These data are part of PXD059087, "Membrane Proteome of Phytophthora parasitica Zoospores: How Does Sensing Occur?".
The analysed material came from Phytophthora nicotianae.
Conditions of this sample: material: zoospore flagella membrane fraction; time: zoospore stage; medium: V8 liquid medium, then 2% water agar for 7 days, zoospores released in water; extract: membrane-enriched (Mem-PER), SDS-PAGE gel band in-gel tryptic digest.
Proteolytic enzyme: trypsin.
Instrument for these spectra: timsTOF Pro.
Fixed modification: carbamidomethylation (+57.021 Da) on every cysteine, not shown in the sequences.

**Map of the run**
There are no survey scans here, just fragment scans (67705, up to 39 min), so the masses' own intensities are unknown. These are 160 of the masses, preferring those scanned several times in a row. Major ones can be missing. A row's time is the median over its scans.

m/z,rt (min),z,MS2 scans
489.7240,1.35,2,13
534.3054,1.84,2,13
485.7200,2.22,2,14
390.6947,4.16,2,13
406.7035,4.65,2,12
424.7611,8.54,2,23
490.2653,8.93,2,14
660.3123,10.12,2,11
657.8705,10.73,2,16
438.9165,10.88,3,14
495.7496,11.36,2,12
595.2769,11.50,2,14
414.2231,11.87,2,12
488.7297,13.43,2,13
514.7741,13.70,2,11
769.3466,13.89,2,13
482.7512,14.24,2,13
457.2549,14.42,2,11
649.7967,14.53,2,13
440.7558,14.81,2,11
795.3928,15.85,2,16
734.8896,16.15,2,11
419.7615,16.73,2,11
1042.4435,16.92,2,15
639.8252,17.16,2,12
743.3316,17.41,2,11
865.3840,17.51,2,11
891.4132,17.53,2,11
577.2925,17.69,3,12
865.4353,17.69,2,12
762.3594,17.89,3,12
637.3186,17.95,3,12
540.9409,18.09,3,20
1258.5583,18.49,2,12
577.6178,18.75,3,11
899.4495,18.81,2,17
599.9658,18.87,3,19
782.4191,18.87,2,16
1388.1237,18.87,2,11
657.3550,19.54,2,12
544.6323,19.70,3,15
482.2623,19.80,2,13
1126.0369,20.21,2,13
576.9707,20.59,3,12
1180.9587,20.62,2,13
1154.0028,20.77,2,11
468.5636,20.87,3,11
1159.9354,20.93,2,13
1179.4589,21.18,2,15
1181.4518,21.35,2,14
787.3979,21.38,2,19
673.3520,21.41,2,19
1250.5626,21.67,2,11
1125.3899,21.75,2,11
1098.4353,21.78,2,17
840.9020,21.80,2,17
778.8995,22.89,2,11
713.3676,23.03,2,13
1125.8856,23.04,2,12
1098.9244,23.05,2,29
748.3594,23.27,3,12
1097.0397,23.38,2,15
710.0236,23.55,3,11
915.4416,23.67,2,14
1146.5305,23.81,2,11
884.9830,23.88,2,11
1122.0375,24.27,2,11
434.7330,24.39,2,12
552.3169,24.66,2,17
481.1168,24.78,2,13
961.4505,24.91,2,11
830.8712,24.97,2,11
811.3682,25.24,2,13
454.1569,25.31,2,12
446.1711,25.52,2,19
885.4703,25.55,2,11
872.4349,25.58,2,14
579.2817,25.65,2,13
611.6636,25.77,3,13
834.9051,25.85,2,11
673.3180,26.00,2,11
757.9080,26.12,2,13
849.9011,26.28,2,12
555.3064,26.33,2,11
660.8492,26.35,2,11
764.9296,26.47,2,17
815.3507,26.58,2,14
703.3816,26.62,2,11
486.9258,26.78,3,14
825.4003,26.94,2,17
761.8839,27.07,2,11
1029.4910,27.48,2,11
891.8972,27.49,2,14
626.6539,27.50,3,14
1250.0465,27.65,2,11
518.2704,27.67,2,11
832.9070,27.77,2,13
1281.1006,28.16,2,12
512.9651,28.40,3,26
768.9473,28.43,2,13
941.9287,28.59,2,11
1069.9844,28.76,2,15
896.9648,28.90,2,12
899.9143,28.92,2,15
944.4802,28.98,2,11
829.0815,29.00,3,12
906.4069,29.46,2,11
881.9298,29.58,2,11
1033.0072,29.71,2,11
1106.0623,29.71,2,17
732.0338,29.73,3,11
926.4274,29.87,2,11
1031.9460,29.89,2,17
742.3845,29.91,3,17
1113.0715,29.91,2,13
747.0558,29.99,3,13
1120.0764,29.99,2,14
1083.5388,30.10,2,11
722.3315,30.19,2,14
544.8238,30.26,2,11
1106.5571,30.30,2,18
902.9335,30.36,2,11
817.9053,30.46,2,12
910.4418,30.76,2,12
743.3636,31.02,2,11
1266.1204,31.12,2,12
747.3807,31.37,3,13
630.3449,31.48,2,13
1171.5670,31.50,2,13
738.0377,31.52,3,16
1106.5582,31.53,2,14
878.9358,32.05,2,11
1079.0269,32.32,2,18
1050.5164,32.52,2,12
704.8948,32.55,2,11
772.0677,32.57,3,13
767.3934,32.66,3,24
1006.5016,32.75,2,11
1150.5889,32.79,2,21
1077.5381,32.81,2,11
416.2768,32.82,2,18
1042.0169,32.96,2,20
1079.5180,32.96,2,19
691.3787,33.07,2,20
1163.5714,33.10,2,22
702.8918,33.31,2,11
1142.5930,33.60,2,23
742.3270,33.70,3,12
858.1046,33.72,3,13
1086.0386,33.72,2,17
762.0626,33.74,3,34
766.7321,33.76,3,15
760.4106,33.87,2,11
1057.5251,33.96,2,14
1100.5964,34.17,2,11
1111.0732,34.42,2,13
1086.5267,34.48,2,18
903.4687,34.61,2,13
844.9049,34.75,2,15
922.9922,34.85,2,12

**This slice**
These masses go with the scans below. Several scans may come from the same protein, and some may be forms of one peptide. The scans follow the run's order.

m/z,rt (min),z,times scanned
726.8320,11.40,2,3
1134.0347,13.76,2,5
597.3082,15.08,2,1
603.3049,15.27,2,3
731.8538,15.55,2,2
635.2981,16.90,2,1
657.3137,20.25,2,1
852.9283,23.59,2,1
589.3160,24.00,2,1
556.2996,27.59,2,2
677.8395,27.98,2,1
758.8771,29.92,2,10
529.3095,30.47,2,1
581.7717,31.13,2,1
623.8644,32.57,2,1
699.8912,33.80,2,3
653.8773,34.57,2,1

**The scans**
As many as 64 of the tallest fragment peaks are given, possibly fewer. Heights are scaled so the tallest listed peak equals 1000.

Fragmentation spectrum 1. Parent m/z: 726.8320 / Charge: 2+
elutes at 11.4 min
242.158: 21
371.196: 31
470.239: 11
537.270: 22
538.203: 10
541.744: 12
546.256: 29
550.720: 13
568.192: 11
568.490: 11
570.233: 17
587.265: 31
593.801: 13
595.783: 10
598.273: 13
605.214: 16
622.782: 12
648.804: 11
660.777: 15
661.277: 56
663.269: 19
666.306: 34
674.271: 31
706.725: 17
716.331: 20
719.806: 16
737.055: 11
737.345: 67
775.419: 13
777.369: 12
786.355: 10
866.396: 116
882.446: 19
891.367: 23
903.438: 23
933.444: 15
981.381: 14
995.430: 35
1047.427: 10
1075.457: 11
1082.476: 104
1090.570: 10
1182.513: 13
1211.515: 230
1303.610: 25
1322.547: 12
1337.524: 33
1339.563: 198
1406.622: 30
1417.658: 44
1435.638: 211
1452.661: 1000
Fragment assignments: 371.196 is b3 | 537.270 is y5 | 541.744 is y10++ | 570.233 is b5-NH3 | 587.265 is b5 | 661.277 is y12-H2O++ | 666.306 is y6 | 737.345 is y7 | 866.396 is y8 | 995.430 is y9 | 1082.476 is y10 | 1211.515 is y11 | 1322.547 is y12-NH3 | 1339.563 is y12 | 1452.661 is precursor
Peptide: IQESEEAEATSMK (prob. 99%)
From: phosphoglycerate kinase (L914_20426, W2M6V4)

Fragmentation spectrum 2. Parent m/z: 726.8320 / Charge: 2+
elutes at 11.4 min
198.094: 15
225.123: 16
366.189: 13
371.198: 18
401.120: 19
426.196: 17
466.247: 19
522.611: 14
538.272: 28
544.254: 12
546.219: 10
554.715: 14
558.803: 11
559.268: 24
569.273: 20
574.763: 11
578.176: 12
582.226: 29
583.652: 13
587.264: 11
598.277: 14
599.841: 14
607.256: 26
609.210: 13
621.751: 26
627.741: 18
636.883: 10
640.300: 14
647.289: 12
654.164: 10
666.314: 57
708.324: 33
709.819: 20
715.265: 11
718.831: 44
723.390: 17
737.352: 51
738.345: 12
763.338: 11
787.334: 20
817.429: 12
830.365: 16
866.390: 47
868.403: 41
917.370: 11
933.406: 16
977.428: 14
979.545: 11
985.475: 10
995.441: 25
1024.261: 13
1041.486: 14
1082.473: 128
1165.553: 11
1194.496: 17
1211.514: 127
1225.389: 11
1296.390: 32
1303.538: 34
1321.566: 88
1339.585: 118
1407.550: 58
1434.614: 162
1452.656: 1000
The same precursor as scan 1 and at about the same time. Shared peaks include scan 1's b5, y6, y7, y8, y9, y10, y11 and y12.
Fragment assignments: 225.123 is b2-NH3 | 371.198 is b3 | 587.264 is b5 | 666.314 is y6 | 737.352 is y7 | 787.334 is b7 | 866.390 is y8 | 977.428 is y9-H2O | 995.441 is y9 | 1082.473 is y10 | 1194.496 is y11-NH3 | 1211.514 is y11 | 1321.566 is y12-H2O | 1339.585 is y12 | 1452.656 is precursor
Peptide: IQESEEAEATSMK (prob. 99%)
From: phosphoglycerate kinase (L914_20426, W2M6V4)

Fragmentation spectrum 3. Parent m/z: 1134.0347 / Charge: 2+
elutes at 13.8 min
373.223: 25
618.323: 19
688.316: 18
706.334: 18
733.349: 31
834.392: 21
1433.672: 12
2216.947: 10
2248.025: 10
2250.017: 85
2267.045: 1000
Fragment assignments: 373.223 is y3 | 618.323 is y6 | 688.316 is b7-H2O | 706.334 is b7 | 733.349 is y7 | 834.392 is b8 | 1433.672 is y14 | 2267.045 is precursor
Peptide: SSDTTTLQANSNTNVDSSAPTR (prob. 60%)
From: phosphoglycerate kinase (L914_20426, W2M6V4), if the peptide is right

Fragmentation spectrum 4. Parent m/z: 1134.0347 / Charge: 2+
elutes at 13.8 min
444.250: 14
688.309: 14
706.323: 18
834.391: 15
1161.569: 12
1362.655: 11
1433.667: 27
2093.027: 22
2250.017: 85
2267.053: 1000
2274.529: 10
Fragment assignments: 444.250 is y4 | 688.309 is b7-H2O | 706.323 is b7 | 834.391 is b8 | 1161.569 is y11 | 1433.667 is y14 | 2267.053 is precursor
Peptide: SSDTTTLQANSNTNVDSSAPTR (prob. 60%)
From: phosphoglycerate kinase (L914_20426, W2M6V4), if the peptide is right

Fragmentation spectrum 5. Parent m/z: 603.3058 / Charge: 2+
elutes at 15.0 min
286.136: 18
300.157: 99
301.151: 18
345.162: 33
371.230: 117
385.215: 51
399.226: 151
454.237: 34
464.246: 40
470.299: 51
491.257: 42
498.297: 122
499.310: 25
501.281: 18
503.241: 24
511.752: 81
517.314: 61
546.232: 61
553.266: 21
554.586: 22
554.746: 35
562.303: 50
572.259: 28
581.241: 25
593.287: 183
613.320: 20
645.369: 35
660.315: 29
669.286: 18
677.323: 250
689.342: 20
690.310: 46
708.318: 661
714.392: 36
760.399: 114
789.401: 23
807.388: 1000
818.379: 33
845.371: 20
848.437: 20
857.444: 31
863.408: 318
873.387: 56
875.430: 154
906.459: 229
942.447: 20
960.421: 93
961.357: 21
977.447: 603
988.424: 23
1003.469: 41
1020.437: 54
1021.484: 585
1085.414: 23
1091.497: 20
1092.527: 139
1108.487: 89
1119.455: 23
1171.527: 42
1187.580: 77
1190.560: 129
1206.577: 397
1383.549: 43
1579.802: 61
Fragment assignments: 300.157 is b3 | 371.230 is a4 | 399.226 is b4 | 464.246 is y4 | 470.299 is a5 | 498.297 is b5 | 593.287 is y5 | 613.320 is b6 | 690.310 is y6-H2O | 708.318 is y6 | 807.388 is y7 | 906.459 is y8 | 1003.469 is y9-H2O | 1021.484 is y9 | 1092.527 is y10
Peptide: LADVVDETSTR (prob. 99%)
From: Serine/threonine-protein phosphatase (AM587_10012072, A0A0W8DX89)
Likely interfering peptide: VMNWDAQTSR [z=2] - 345.162 is b3 | 491.257 is y4 | 677.323 is y6 | 845.371 is b7 | 863.408 is y7 | 977.447 is y8 | 1108.487 is y9

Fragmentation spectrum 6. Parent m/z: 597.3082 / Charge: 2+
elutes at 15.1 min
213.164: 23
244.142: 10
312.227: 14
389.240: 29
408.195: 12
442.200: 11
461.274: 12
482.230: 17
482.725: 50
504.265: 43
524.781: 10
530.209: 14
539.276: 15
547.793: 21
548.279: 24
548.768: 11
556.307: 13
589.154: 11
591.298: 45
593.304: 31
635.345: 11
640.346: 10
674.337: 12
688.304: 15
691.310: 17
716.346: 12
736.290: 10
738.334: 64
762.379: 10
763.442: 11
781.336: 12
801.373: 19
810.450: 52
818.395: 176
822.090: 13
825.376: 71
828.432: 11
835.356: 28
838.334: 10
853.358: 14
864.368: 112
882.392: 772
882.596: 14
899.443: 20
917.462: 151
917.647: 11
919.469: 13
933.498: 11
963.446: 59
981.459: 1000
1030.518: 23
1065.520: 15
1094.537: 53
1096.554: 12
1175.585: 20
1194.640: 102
Fragment assignments: 213.164 is b2 | 312.227 is b3 | 389.240 is y3 | 482.230 is y9-H2O++ | 482.725 is y9-NH3++ | 504.265 is y4 | 591.298 is y5 | 674.337 is y6-CH4SO | 738.334 is y6 | 818.395 is y8-CH4SO | 825.376 is y7 | 864.368 is y8-H2O | 882.392 is y8 | 917.462 is y9-CH4SO | 963.446 is y9-H2O | 981.459 is y9 | 1094.537 is y10
Peptide: VLVGSM[Oxidation]SDLEK (prob. 99%)
From: GTP-binding protein Rheb (AM587_10002013, W2P5Q2)

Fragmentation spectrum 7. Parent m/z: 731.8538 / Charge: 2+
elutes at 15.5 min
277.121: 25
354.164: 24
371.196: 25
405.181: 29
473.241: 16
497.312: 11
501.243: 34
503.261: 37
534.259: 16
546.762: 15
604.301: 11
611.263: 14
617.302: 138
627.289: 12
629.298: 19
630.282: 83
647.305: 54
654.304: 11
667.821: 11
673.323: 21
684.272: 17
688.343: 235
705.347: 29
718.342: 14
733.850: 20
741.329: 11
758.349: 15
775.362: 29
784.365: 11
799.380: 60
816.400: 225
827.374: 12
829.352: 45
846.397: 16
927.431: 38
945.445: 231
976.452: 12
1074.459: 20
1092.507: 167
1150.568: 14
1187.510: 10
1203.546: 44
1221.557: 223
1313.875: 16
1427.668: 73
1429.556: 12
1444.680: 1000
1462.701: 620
Fragment assignments: 277.121 is internal-EF | 354.164 is b3-NH3 | 371.196 is b3 | 405.181 is internal-FEQ | 501.243 is b4-NH3 | 503.261 is y4 | 546.762 is y9++ | 617.302 is y5 | 629.298 is b5-H2O | 630.282 is b5-NH3 | 647.305 is b5 | 667.821 is y11++ | 688.343 is y6 | 758.349 is b6-NH3 | 775.362 is b6 | 799.380 is y7-NH3 | 816.400 is y7 | 846.397 is b7 | 927.431 is y8-H2O | 945.445 is y8 | 1092.507 is y9 | 1203.546 is y10-H2O | 1221.557 is y10 | 1462.701 is precursor
Peptide: QLEFEQANEQAR (prob. 99%)
From: phosphoglycerate kinase (L914_20426, W2M6V4)

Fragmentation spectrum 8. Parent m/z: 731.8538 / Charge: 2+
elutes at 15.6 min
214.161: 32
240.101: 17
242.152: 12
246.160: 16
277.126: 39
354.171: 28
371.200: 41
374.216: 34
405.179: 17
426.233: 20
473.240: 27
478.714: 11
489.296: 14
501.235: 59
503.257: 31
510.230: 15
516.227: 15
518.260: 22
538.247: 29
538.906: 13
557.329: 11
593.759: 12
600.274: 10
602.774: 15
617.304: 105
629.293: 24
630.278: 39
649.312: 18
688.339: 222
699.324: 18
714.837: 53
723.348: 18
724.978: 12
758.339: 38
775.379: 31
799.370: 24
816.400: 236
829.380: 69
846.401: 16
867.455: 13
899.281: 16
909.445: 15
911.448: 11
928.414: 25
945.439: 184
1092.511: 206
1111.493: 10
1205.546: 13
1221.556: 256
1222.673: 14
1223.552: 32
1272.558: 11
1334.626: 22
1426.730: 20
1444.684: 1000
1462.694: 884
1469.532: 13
The same precursor as scan 7 and at about the same time. Shared peaks include that scan's b7, y4, y5, y6, y7, y8, y9 and y10.
Fragment assignments: 242.152 is b2 | 246.160 is y2 | 354.171 is b3-NH3 | 374.216 is y3 | 405.179 is internal-FEQ | 501.235 is b4-NH3 | 503.257 is y4 | 518.260 is b4 | 538.247 is y9-NH3++ | 600.274 is y5-NH3 | 602.774 is y10-NH3++ | 617.304 is y5 | 629.293 is b5-H2O | 630.278 is b5-NH3 | 688.339 is y6 | 723.348 is precursor-NH3++ | 758.339 is b6-NH3 | 799.370 is y7-NH3 | 816.400 is y7 | 829.380 is b7-NH3 | 846.401 is b7 | 928.414 is y8-NH3 | 945.439 is y8 | 1092.511 is y9 | 1221.556 is y10 | 1334.626 is y11 | 1462.694 is precursor
Peptide: QLEFEQANEQAR (prob. 99%)
From: phosphoglycerate kinase (L914_20426, W2M6V4)

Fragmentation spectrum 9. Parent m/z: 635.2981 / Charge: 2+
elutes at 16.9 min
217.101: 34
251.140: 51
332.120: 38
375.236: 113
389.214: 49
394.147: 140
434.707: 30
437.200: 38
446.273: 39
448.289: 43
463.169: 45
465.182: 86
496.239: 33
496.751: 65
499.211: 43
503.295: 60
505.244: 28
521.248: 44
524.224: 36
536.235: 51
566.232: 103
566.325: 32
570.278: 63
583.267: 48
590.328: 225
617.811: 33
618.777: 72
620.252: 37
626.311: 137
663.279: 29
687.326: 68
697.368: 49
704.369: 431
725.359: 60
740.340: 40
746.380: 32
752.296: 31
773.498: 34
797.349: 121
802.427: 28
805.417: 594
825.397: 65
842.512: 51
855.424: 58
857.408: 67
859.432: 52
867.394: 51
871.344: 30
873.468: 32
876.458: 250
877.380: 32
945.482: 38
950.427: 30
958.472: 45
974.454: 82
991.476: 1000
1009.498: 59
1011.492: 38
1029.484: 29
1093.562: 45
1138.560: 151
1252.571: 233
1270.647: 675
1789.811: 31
Fragment assignments: 375.236 is y3 | 394.147 is b3 | 446.273 is y4 | 465.182 is b4 | 496.239 is y10++ | 503.295 is y5 | 566.232 is b5 | 590.328 is y6 | 704.369 is y7 | 805.417 is y8 | 859.432 is y9-NH3 | 876.458 is y9 | 974.454 is y10-NH3 | 991.476 is y10 | 1138.560 is y11
Peptide: MFDATNSGAISR (prob. 99%)
From: Serine/threonine-protein phosphatase (AM587_10012072, A0A0W8DX89)

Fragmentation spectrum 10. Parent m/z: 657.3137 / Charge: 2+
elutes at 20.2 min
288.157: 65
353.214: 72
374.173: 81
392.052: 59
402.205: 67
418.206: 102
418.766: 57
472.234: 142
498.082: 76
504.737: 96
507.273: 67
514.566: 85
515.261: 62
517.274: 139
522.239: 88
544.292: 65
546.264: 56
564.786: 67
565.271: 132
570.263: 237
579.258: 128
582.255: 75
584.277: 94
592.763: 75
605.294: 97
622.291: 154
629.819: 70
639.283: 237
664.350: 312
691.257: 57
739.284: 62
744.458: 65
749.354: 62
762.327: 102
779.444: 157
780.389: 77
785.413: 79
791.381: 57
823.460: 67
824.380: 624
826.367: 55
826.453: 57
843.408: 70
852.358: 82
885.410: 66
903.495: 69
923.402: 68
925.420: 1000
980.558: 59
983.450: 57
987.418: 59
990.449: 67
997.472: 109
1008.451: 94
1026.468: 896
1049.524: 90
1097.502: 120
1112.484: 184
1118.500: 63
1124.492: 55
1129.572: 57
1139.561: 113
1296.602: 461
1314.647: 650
Fragment assignments: 288.157 is b3 | 418.206 is y3 | 472.234 is b5-H2O | 504.737 is y8-H2O++ | 517.274 is y4 | 605.294 is y10-NH3++ | 664.350 is y5 | 824.380 is y6 | 925.420 is y7 | 1008.451 is y8-H2O | 1026.468 is y8 | 1139.561 is y9
Peptide: SSLTTCFVENR (prob. 99%)
From: GTP-binding protein Rheb (AM587_10002013, W2P5Q2)

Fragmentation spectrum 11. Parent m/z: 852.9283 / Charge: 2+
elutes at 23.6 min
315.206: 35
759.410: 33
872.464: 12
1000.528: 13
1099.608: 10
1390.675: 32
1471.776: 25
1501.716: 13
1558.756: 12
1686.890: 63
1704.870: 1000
Fragment assignments: 315.206 is y3 | 872.464 is y8 | 1000.528 is y9 | 1099.608 is y10 | 1390.675 is b12 | 1558.756 is b14 | 1704.870 is precursor
Peptide: FSEELVQHSSFVPAK (prob. 90%)
From: phosphoglycerate kinase (L914_20426, W2M6V4)

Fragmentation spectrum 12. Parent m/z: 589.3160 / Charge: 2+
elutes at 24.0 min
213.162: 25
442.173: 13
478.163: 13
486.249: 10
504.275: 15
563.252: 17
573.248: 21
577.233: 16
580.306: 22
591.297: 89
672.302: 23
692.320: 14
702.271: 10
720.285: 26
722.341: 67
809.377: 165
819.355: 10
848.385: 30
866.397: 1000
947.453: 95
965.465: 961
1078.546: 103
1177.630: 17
Against scan 6, the neutral mass is about 15.98 Da lighter. Recurring here: that scan's b2, y4 and y5. Moved by the same mass: scan 6's y6 to 722.341, y7 to 809.377, y8 to 866.397, y9 to 965.465, y10 to 1078.546.
Fragment assignments: 213.162 is b2 | 486.249 is y4-H2O | 504.275 is y4 | 580.306 is precursor-H2O++ | 591.297 is y5 | 722.341 is y6 | 809.377 is y7 | 848.385 is y8-H2O | 866.397 is y8 | 947.453 is y9-H2O | 965.465 is y9 | 1078.546 is y10
Peptide: VLVGSMSDLEK (prob. 99%)
From: GTP-binding protein Rheb (AM587_10002013, W2P5Q2)

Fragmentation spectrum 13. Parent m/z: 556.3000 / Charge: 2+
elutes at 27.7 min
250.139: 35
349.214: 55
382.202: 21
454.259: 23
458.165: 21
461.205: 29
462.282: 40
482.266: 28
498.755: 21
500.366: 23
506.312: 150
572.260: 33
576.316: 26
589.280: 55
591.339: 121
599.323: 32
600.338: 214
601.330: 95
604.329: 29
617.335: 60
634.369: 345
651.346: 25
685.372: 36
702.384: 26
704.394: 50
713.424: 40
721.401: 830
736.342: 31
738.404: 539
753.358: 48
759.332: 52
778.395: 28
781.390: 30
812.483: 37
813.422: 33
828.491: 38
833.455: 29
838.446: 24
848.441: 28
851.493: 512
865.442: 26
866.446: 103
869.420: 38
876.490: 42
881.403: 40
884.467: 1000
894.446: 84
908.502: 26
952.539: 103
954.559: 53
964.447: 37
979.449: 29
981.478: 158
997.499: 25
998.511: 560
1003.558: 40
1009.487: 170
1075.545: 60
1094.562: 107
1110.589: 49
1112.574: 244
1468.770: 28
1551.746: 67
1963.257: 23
Fragment assignments: 461.205 is b4-NH3 | 506.312 is y4 | 634.369 is y5 | 721.401 is y6 | 736.342 is b6-NH3 | 753.358 is b6 | 838.446 is a7 | 848.441 is b7-H2O | 866.446 is b7 | 884.467 is y7 | 981.478 is y8-NH3 | 998.511 is y8
Peptide: INYSQFLAR (prob. 99%)
From: Serine/threonine-protein phosphatase (AM587_10012072, A0A0W8DX89)

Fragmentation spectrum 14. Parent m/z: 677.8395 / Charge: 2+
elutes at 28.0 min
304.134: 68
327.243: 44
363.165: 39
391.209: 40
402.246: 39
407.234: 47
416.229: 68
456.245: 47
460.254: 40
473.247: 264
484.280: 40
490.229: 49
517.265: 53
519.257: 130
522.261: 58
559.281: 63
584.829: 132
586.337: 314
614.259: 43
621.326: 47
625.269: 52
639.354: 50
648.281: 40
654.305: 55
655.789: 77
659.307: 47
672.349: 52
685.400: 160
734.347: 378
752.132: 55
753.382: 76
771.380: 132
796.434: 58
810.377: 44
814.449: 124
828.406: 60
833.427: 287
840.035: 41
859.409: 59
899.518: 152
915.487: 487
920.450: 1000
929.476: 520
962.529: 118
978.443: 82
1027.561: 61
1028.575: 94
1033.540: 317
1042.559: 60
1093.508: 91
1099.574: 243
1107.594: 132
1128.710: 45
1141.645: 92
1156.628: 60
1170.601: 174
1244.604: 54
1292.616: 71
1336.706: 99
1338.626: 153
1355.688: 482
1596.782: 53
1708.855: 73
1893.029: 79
Fragment assignments: 304.134 is b3-H2O | 517.265 is y9++ | 519.257 is y4 | 522.261 is b5 | 621.326 is b6 | 734.347 is y6 | 833.427 is y7 | 920.450 is y8 | 1033.540 is y9
Peptide: ASYLSVSQWADK (prob. 90%)
From: phosphoglycerate kinase (L914_20426, W2M6V4)

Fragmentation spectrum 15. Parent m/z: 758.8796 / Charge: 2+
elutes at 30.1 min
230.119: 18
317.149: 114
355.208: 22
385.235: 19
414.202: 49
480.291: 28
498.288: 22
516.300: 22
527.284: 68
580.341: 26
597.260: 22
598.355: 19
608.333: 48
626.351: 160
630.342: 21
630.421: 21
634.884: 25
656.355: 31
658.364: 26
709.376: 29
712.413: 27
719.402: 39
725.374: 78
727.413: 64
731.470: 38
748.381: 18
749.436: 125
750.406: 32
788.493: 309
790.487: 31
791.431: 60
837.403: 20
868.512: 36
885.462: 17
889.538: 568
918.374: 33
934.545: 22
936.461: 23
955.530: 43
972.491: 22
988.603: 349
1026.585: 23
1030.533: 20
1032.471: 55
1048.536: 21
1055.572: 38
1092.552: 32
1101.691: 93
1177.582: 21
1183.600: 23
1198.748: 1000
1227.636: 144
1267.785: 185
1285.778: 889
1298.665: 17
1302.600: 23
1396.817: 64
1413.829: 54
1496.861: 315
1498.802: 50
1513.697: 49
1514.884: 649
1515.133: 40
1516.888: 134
Fragment assignments: no ion series assigned
Peptide: unidentified
Some peaks fit a peptide that may have been co-isolated: TQSPIVTGTSVIALK [z=2] - 527.284 is b5 | 626.351 is b6 | 630.421 is y6 | 731.470 is y7 | 788.493 is y8 | 885.462 is b9 | 889.538 is y9 | 988.603 is y10 | 1101.691 is y11 | 1198.748 is y12 | 1285.778 is y13 | 1413.829 is y14

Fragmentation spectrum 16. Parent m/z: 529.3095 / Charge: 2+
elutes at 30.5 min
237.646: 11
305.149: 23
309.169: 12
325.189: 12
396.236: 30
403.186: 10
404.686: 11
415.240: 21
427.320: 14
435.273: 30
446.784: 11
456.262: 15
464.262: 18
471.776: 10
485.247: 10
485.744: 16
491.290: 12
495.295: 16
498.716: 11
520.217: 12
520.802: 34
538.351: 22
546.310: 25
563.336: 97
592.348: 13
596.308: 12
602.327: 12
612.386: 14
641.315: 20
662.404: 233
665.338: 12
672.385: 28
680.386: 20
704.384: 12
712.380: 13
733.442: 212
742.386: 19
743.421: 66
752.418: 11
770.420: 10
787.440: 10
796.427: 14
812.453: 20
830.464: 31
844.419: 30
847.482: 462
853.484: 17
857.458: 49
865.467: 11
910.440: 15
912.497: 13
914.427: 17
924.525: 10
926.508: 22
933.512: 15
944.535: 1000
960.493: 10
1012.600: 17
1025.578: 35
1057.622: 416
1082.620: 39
Fragment assignments: 325.189 is b3 | 435.273 is y3 | 464.262 is y8-NH3++ | 495.295 is b5 | 520.802 is precursor-NH3++ | 546.310 is y4-NH3 | 563.336 is y4 | 662.404 is y5 | 733.442 is y6 | 830.464 is y7-NH3 | 847.482 is y7 | 944.535 is y8 | 1057.622 is precursor
Peptide: LPNAVQLFR (prob. 99%)
From: Alpha/beta hydrolase domain-containing protein 13 (AM587_10008512, A0A0W8CIT2)

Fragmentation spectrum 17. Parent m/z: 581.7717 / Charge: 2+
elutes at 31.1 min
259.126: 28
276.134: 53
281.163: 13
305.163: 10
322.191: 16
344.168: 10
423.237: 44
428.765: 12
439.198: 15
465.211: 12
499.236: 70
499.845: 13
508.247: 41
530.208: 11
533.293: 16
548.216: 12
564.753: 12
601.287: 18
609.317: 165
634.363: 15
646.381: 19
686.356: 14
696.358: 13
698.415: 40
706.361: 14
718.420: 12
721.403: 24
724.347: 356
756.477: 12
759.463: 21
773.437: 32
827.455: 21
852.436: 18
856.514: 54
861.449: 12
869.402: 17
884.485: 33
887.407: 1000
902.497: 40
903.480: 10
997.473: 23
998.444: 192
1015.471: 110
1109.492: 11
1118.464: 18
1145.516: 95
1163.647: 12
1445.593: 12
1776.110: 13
Fragment assignments: 276.134 is b2 | 305.163 is y4++ | 322.191 is y2 | 423.237 is y3 | 439.198 is b3 | 499.236 is y7-H2O++ | 609.317 is y4 | 724.347 is y5 | 869.402 is y6-H2O | 887.407 is y6 | 998.444 is y7-NH3 | 1015.471 is y7
Peptide: FQYDWTFR (prob. 99%)
From: phosphoglycerate kinase (L914_20426, W2M6V4)

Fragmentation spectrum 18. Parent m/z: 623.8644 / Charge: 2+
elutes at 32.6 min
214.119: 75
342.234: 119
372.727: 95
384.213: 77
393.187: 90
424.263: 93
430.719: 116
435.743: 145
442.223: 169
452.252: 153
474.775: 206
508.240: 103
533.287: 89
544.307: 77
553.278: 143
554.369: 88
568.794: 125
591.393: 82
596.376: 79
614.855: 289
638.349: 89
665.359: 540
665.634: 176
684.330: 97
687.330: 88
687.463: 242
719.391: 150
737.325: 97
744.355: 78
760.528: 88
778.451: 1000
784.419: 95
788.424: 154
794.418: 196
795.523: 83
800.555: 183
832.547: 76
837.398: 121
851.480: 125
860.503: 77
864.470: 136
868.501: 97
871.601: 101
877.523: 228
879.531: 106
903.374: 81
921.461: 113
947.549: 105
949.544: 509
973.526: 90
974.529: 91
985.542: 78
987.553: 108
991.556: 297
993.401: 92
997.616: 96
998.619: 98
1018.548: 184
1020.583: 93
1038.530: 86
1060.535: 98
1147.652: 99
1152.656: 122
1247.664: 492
Fragment assignments: 452.252 is b5-NH3 | 614.855 is precursor-H2O++ | 665.359 is y5 | 778.451 is y6 | 860.503 is y7-NH3 | 877.523 is y7 | 974.529 is y8-NH3 | 991.556 is y8 | 1147.652 is y10
Peptide: VGVNVLLVDYR (prob. 99%)
From: Alpha/beta hydrolase domain-containing protein 13 (AM587_10008512, A0A0W8CIT2)

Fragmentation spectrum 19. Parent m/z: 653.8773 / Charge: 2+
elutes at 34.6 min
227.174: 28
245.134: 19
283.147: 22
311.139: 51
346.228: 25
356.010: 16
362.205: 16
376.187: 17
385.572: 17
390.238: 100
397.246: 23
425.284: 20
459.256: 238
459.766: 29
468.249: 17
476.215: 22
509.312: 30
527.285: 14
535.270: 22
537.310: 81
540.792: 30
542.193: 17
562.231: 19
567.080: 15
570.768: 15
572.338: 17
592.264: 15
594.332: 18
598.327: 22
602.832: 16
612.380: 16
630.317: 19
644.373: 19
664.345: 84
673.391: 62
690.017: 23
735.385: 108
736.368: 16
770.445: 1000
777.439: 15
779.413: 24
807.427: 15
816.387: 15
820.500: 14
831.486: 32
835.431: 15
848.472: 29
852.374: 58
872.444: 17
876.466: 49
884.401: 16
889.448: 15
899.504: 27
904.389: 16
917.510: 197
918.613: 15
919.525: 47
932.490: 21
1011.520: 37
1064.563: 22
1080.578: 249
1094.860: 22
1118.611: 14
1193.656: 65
Fragment assignments: 227.174 is b2 | 283.147 is internal-YF-CO | 311.139 is internal-YF | 362.205 is y4 | 390.238 is b3 | 459.256 is y5 | 509.312 is a4 | 537.310 is b4 | 540.792 is y10++ | 572.338 is y6 | 673.391 is y7 | 770.445 is y8 | 899.504 is y9-H2O | 917.510 is y9 | 1080.578 is y10 | 1193.656 is y11
Peptide: LLYFPTIPGASK (prob. 99%)
From: Alpha/beta hydrolase domain-containing protein 13 (AM587_10008512, A0A0W8CIT2)

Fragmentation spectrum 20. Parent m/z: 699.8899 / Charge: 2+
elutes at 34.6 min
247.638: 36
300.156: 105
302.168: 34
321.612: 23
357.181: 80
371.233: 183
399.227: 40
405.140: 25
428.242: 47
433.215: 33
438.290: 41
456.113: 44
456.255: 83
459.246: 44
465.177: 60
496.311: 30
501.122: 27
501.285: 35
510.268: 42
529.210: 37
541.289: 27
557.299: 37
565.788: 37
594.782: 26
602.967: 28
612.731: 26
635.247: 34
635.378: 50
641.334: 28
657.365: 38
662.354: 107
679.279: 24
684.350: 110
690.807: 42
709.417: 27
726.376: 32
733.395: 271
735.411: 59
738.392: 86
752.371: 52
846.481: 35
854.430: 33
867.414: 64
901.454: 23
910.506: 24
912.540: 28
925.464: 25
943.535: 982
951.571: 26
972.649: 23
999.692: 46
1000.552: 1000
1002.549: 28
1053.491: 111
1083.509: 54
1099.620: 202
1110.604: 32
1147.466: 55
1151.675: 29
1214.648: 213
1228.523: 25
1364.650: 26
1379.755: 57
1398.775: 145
Fragment assignments: 300.156 is b3 | 371.233 is a4 | 399.227 is b4 | 662.354 is y6 | 733.395 is y7 | 846.481 is y8 | 943.535 is y9 | 1000.552 is y10 | 1099.620 is y11 | 1214.648 is y12 | 1398.775 is precursor
Peptide: ALDVGPIAMEALAK (prob. 99%)
From: phosphoglycerate kinase (L914_20426, W2M6V4)

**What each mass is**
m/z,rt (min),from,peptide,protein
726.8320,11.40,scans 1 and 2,IQESEEAEATSMK,phosphoglycerate kinase (W2M6V4)
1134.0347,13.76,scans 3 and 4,SSDTTTLQANSNTNVDSSAPTR (uncertain),"phosphoglycerate kinase (W2M6V4), if the peptide is right"
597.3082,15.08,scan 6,VLVGSM[Oxidation]SDLEK,GTP-binding protein Rheb (W2P5Q2)
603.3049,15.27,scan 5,LADVVDETSTR,Serine/threonine-protein phosphatase (A0A0W8DX89)
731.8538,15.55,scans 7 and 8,QLEFEQANEQAR,phosphoglycerate kinase (W2M6V4)
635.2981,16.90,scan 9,MFDATNSGAISR,Serine/threonine-protein phosphatase (A0A0W8DX89)
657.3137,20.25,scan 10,SSLTTCFVENR,GTP-binding protein Rheb (W2P5Q2)
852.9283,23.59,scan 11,FSEELVQHSSFVPAK,phosphoglycerate kinase (W2M6V4)
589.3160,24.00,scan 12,VLVGSMSDLEK,GTP-binding protein Rheb (W2P5Q2)
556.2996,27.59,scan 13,INYSQFLAR,Serine/threonine-protein phosphatase (A0A0W8DX89)
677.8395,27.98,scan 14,ASYLSVSQWADK,phosphoglycerate kinase (W2M6V4)
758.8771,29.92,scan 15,unknown,-
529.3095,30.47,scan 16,LPNAVQLFR,Alpha/beta hydrolase domain-containing protein 13 (A0A0W8CIT2)
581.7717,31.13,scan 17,FQYDWTFR,phosphoglycerate kinase (W2M6V4)
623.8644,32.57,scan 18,VGVNVLLVDYR,Alpha/beta hydrolase domain-containing protein 13 (A0A0W8CIT2)
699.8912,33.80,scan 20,ALDVGPIAMEALAK,phosphoglycerate kinase (W2M6V4)
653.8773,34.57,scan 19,LLYFPTIPGASK,Alpha/beta hydrolase domain-containing protein 13 (A0A0W8CIT2)

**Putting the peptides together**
- Scans 1, 2, 7, 8, 11, 14, 17 and 20: 6 peptides of phosphoglycerate kinase (L914_20426, W2M6V4). These scans cover residues 899-910, 967-981, 1051-1063, 1533-1554 and 1621-1632 of its 1691 residues. Scans 3 and 4 may belong here too.
- Scans 5, 9 and 13: 3 peptides of Serine/threonine-protein phosphatase (AM587_10012072, A0A0W8DX89). These scans cover residues 557-576 and 859-870 of its 935 residues.
- Scans 6, 10 and 12: 2 peptides of GTP-binding protein Rheb (AM587_10002013, W2P5Q2). These scans cover residues 20-30 and 114-124 of its 184 residues.
- Scans 16, 18 and 19: 3 peptides of Alpha/beta hydrolase domain-containing protein 13 (AM587_10008512, A0A0W8CIT2). These scans cover residues 36-47, 133-141 and 143-153 of its 365 residues.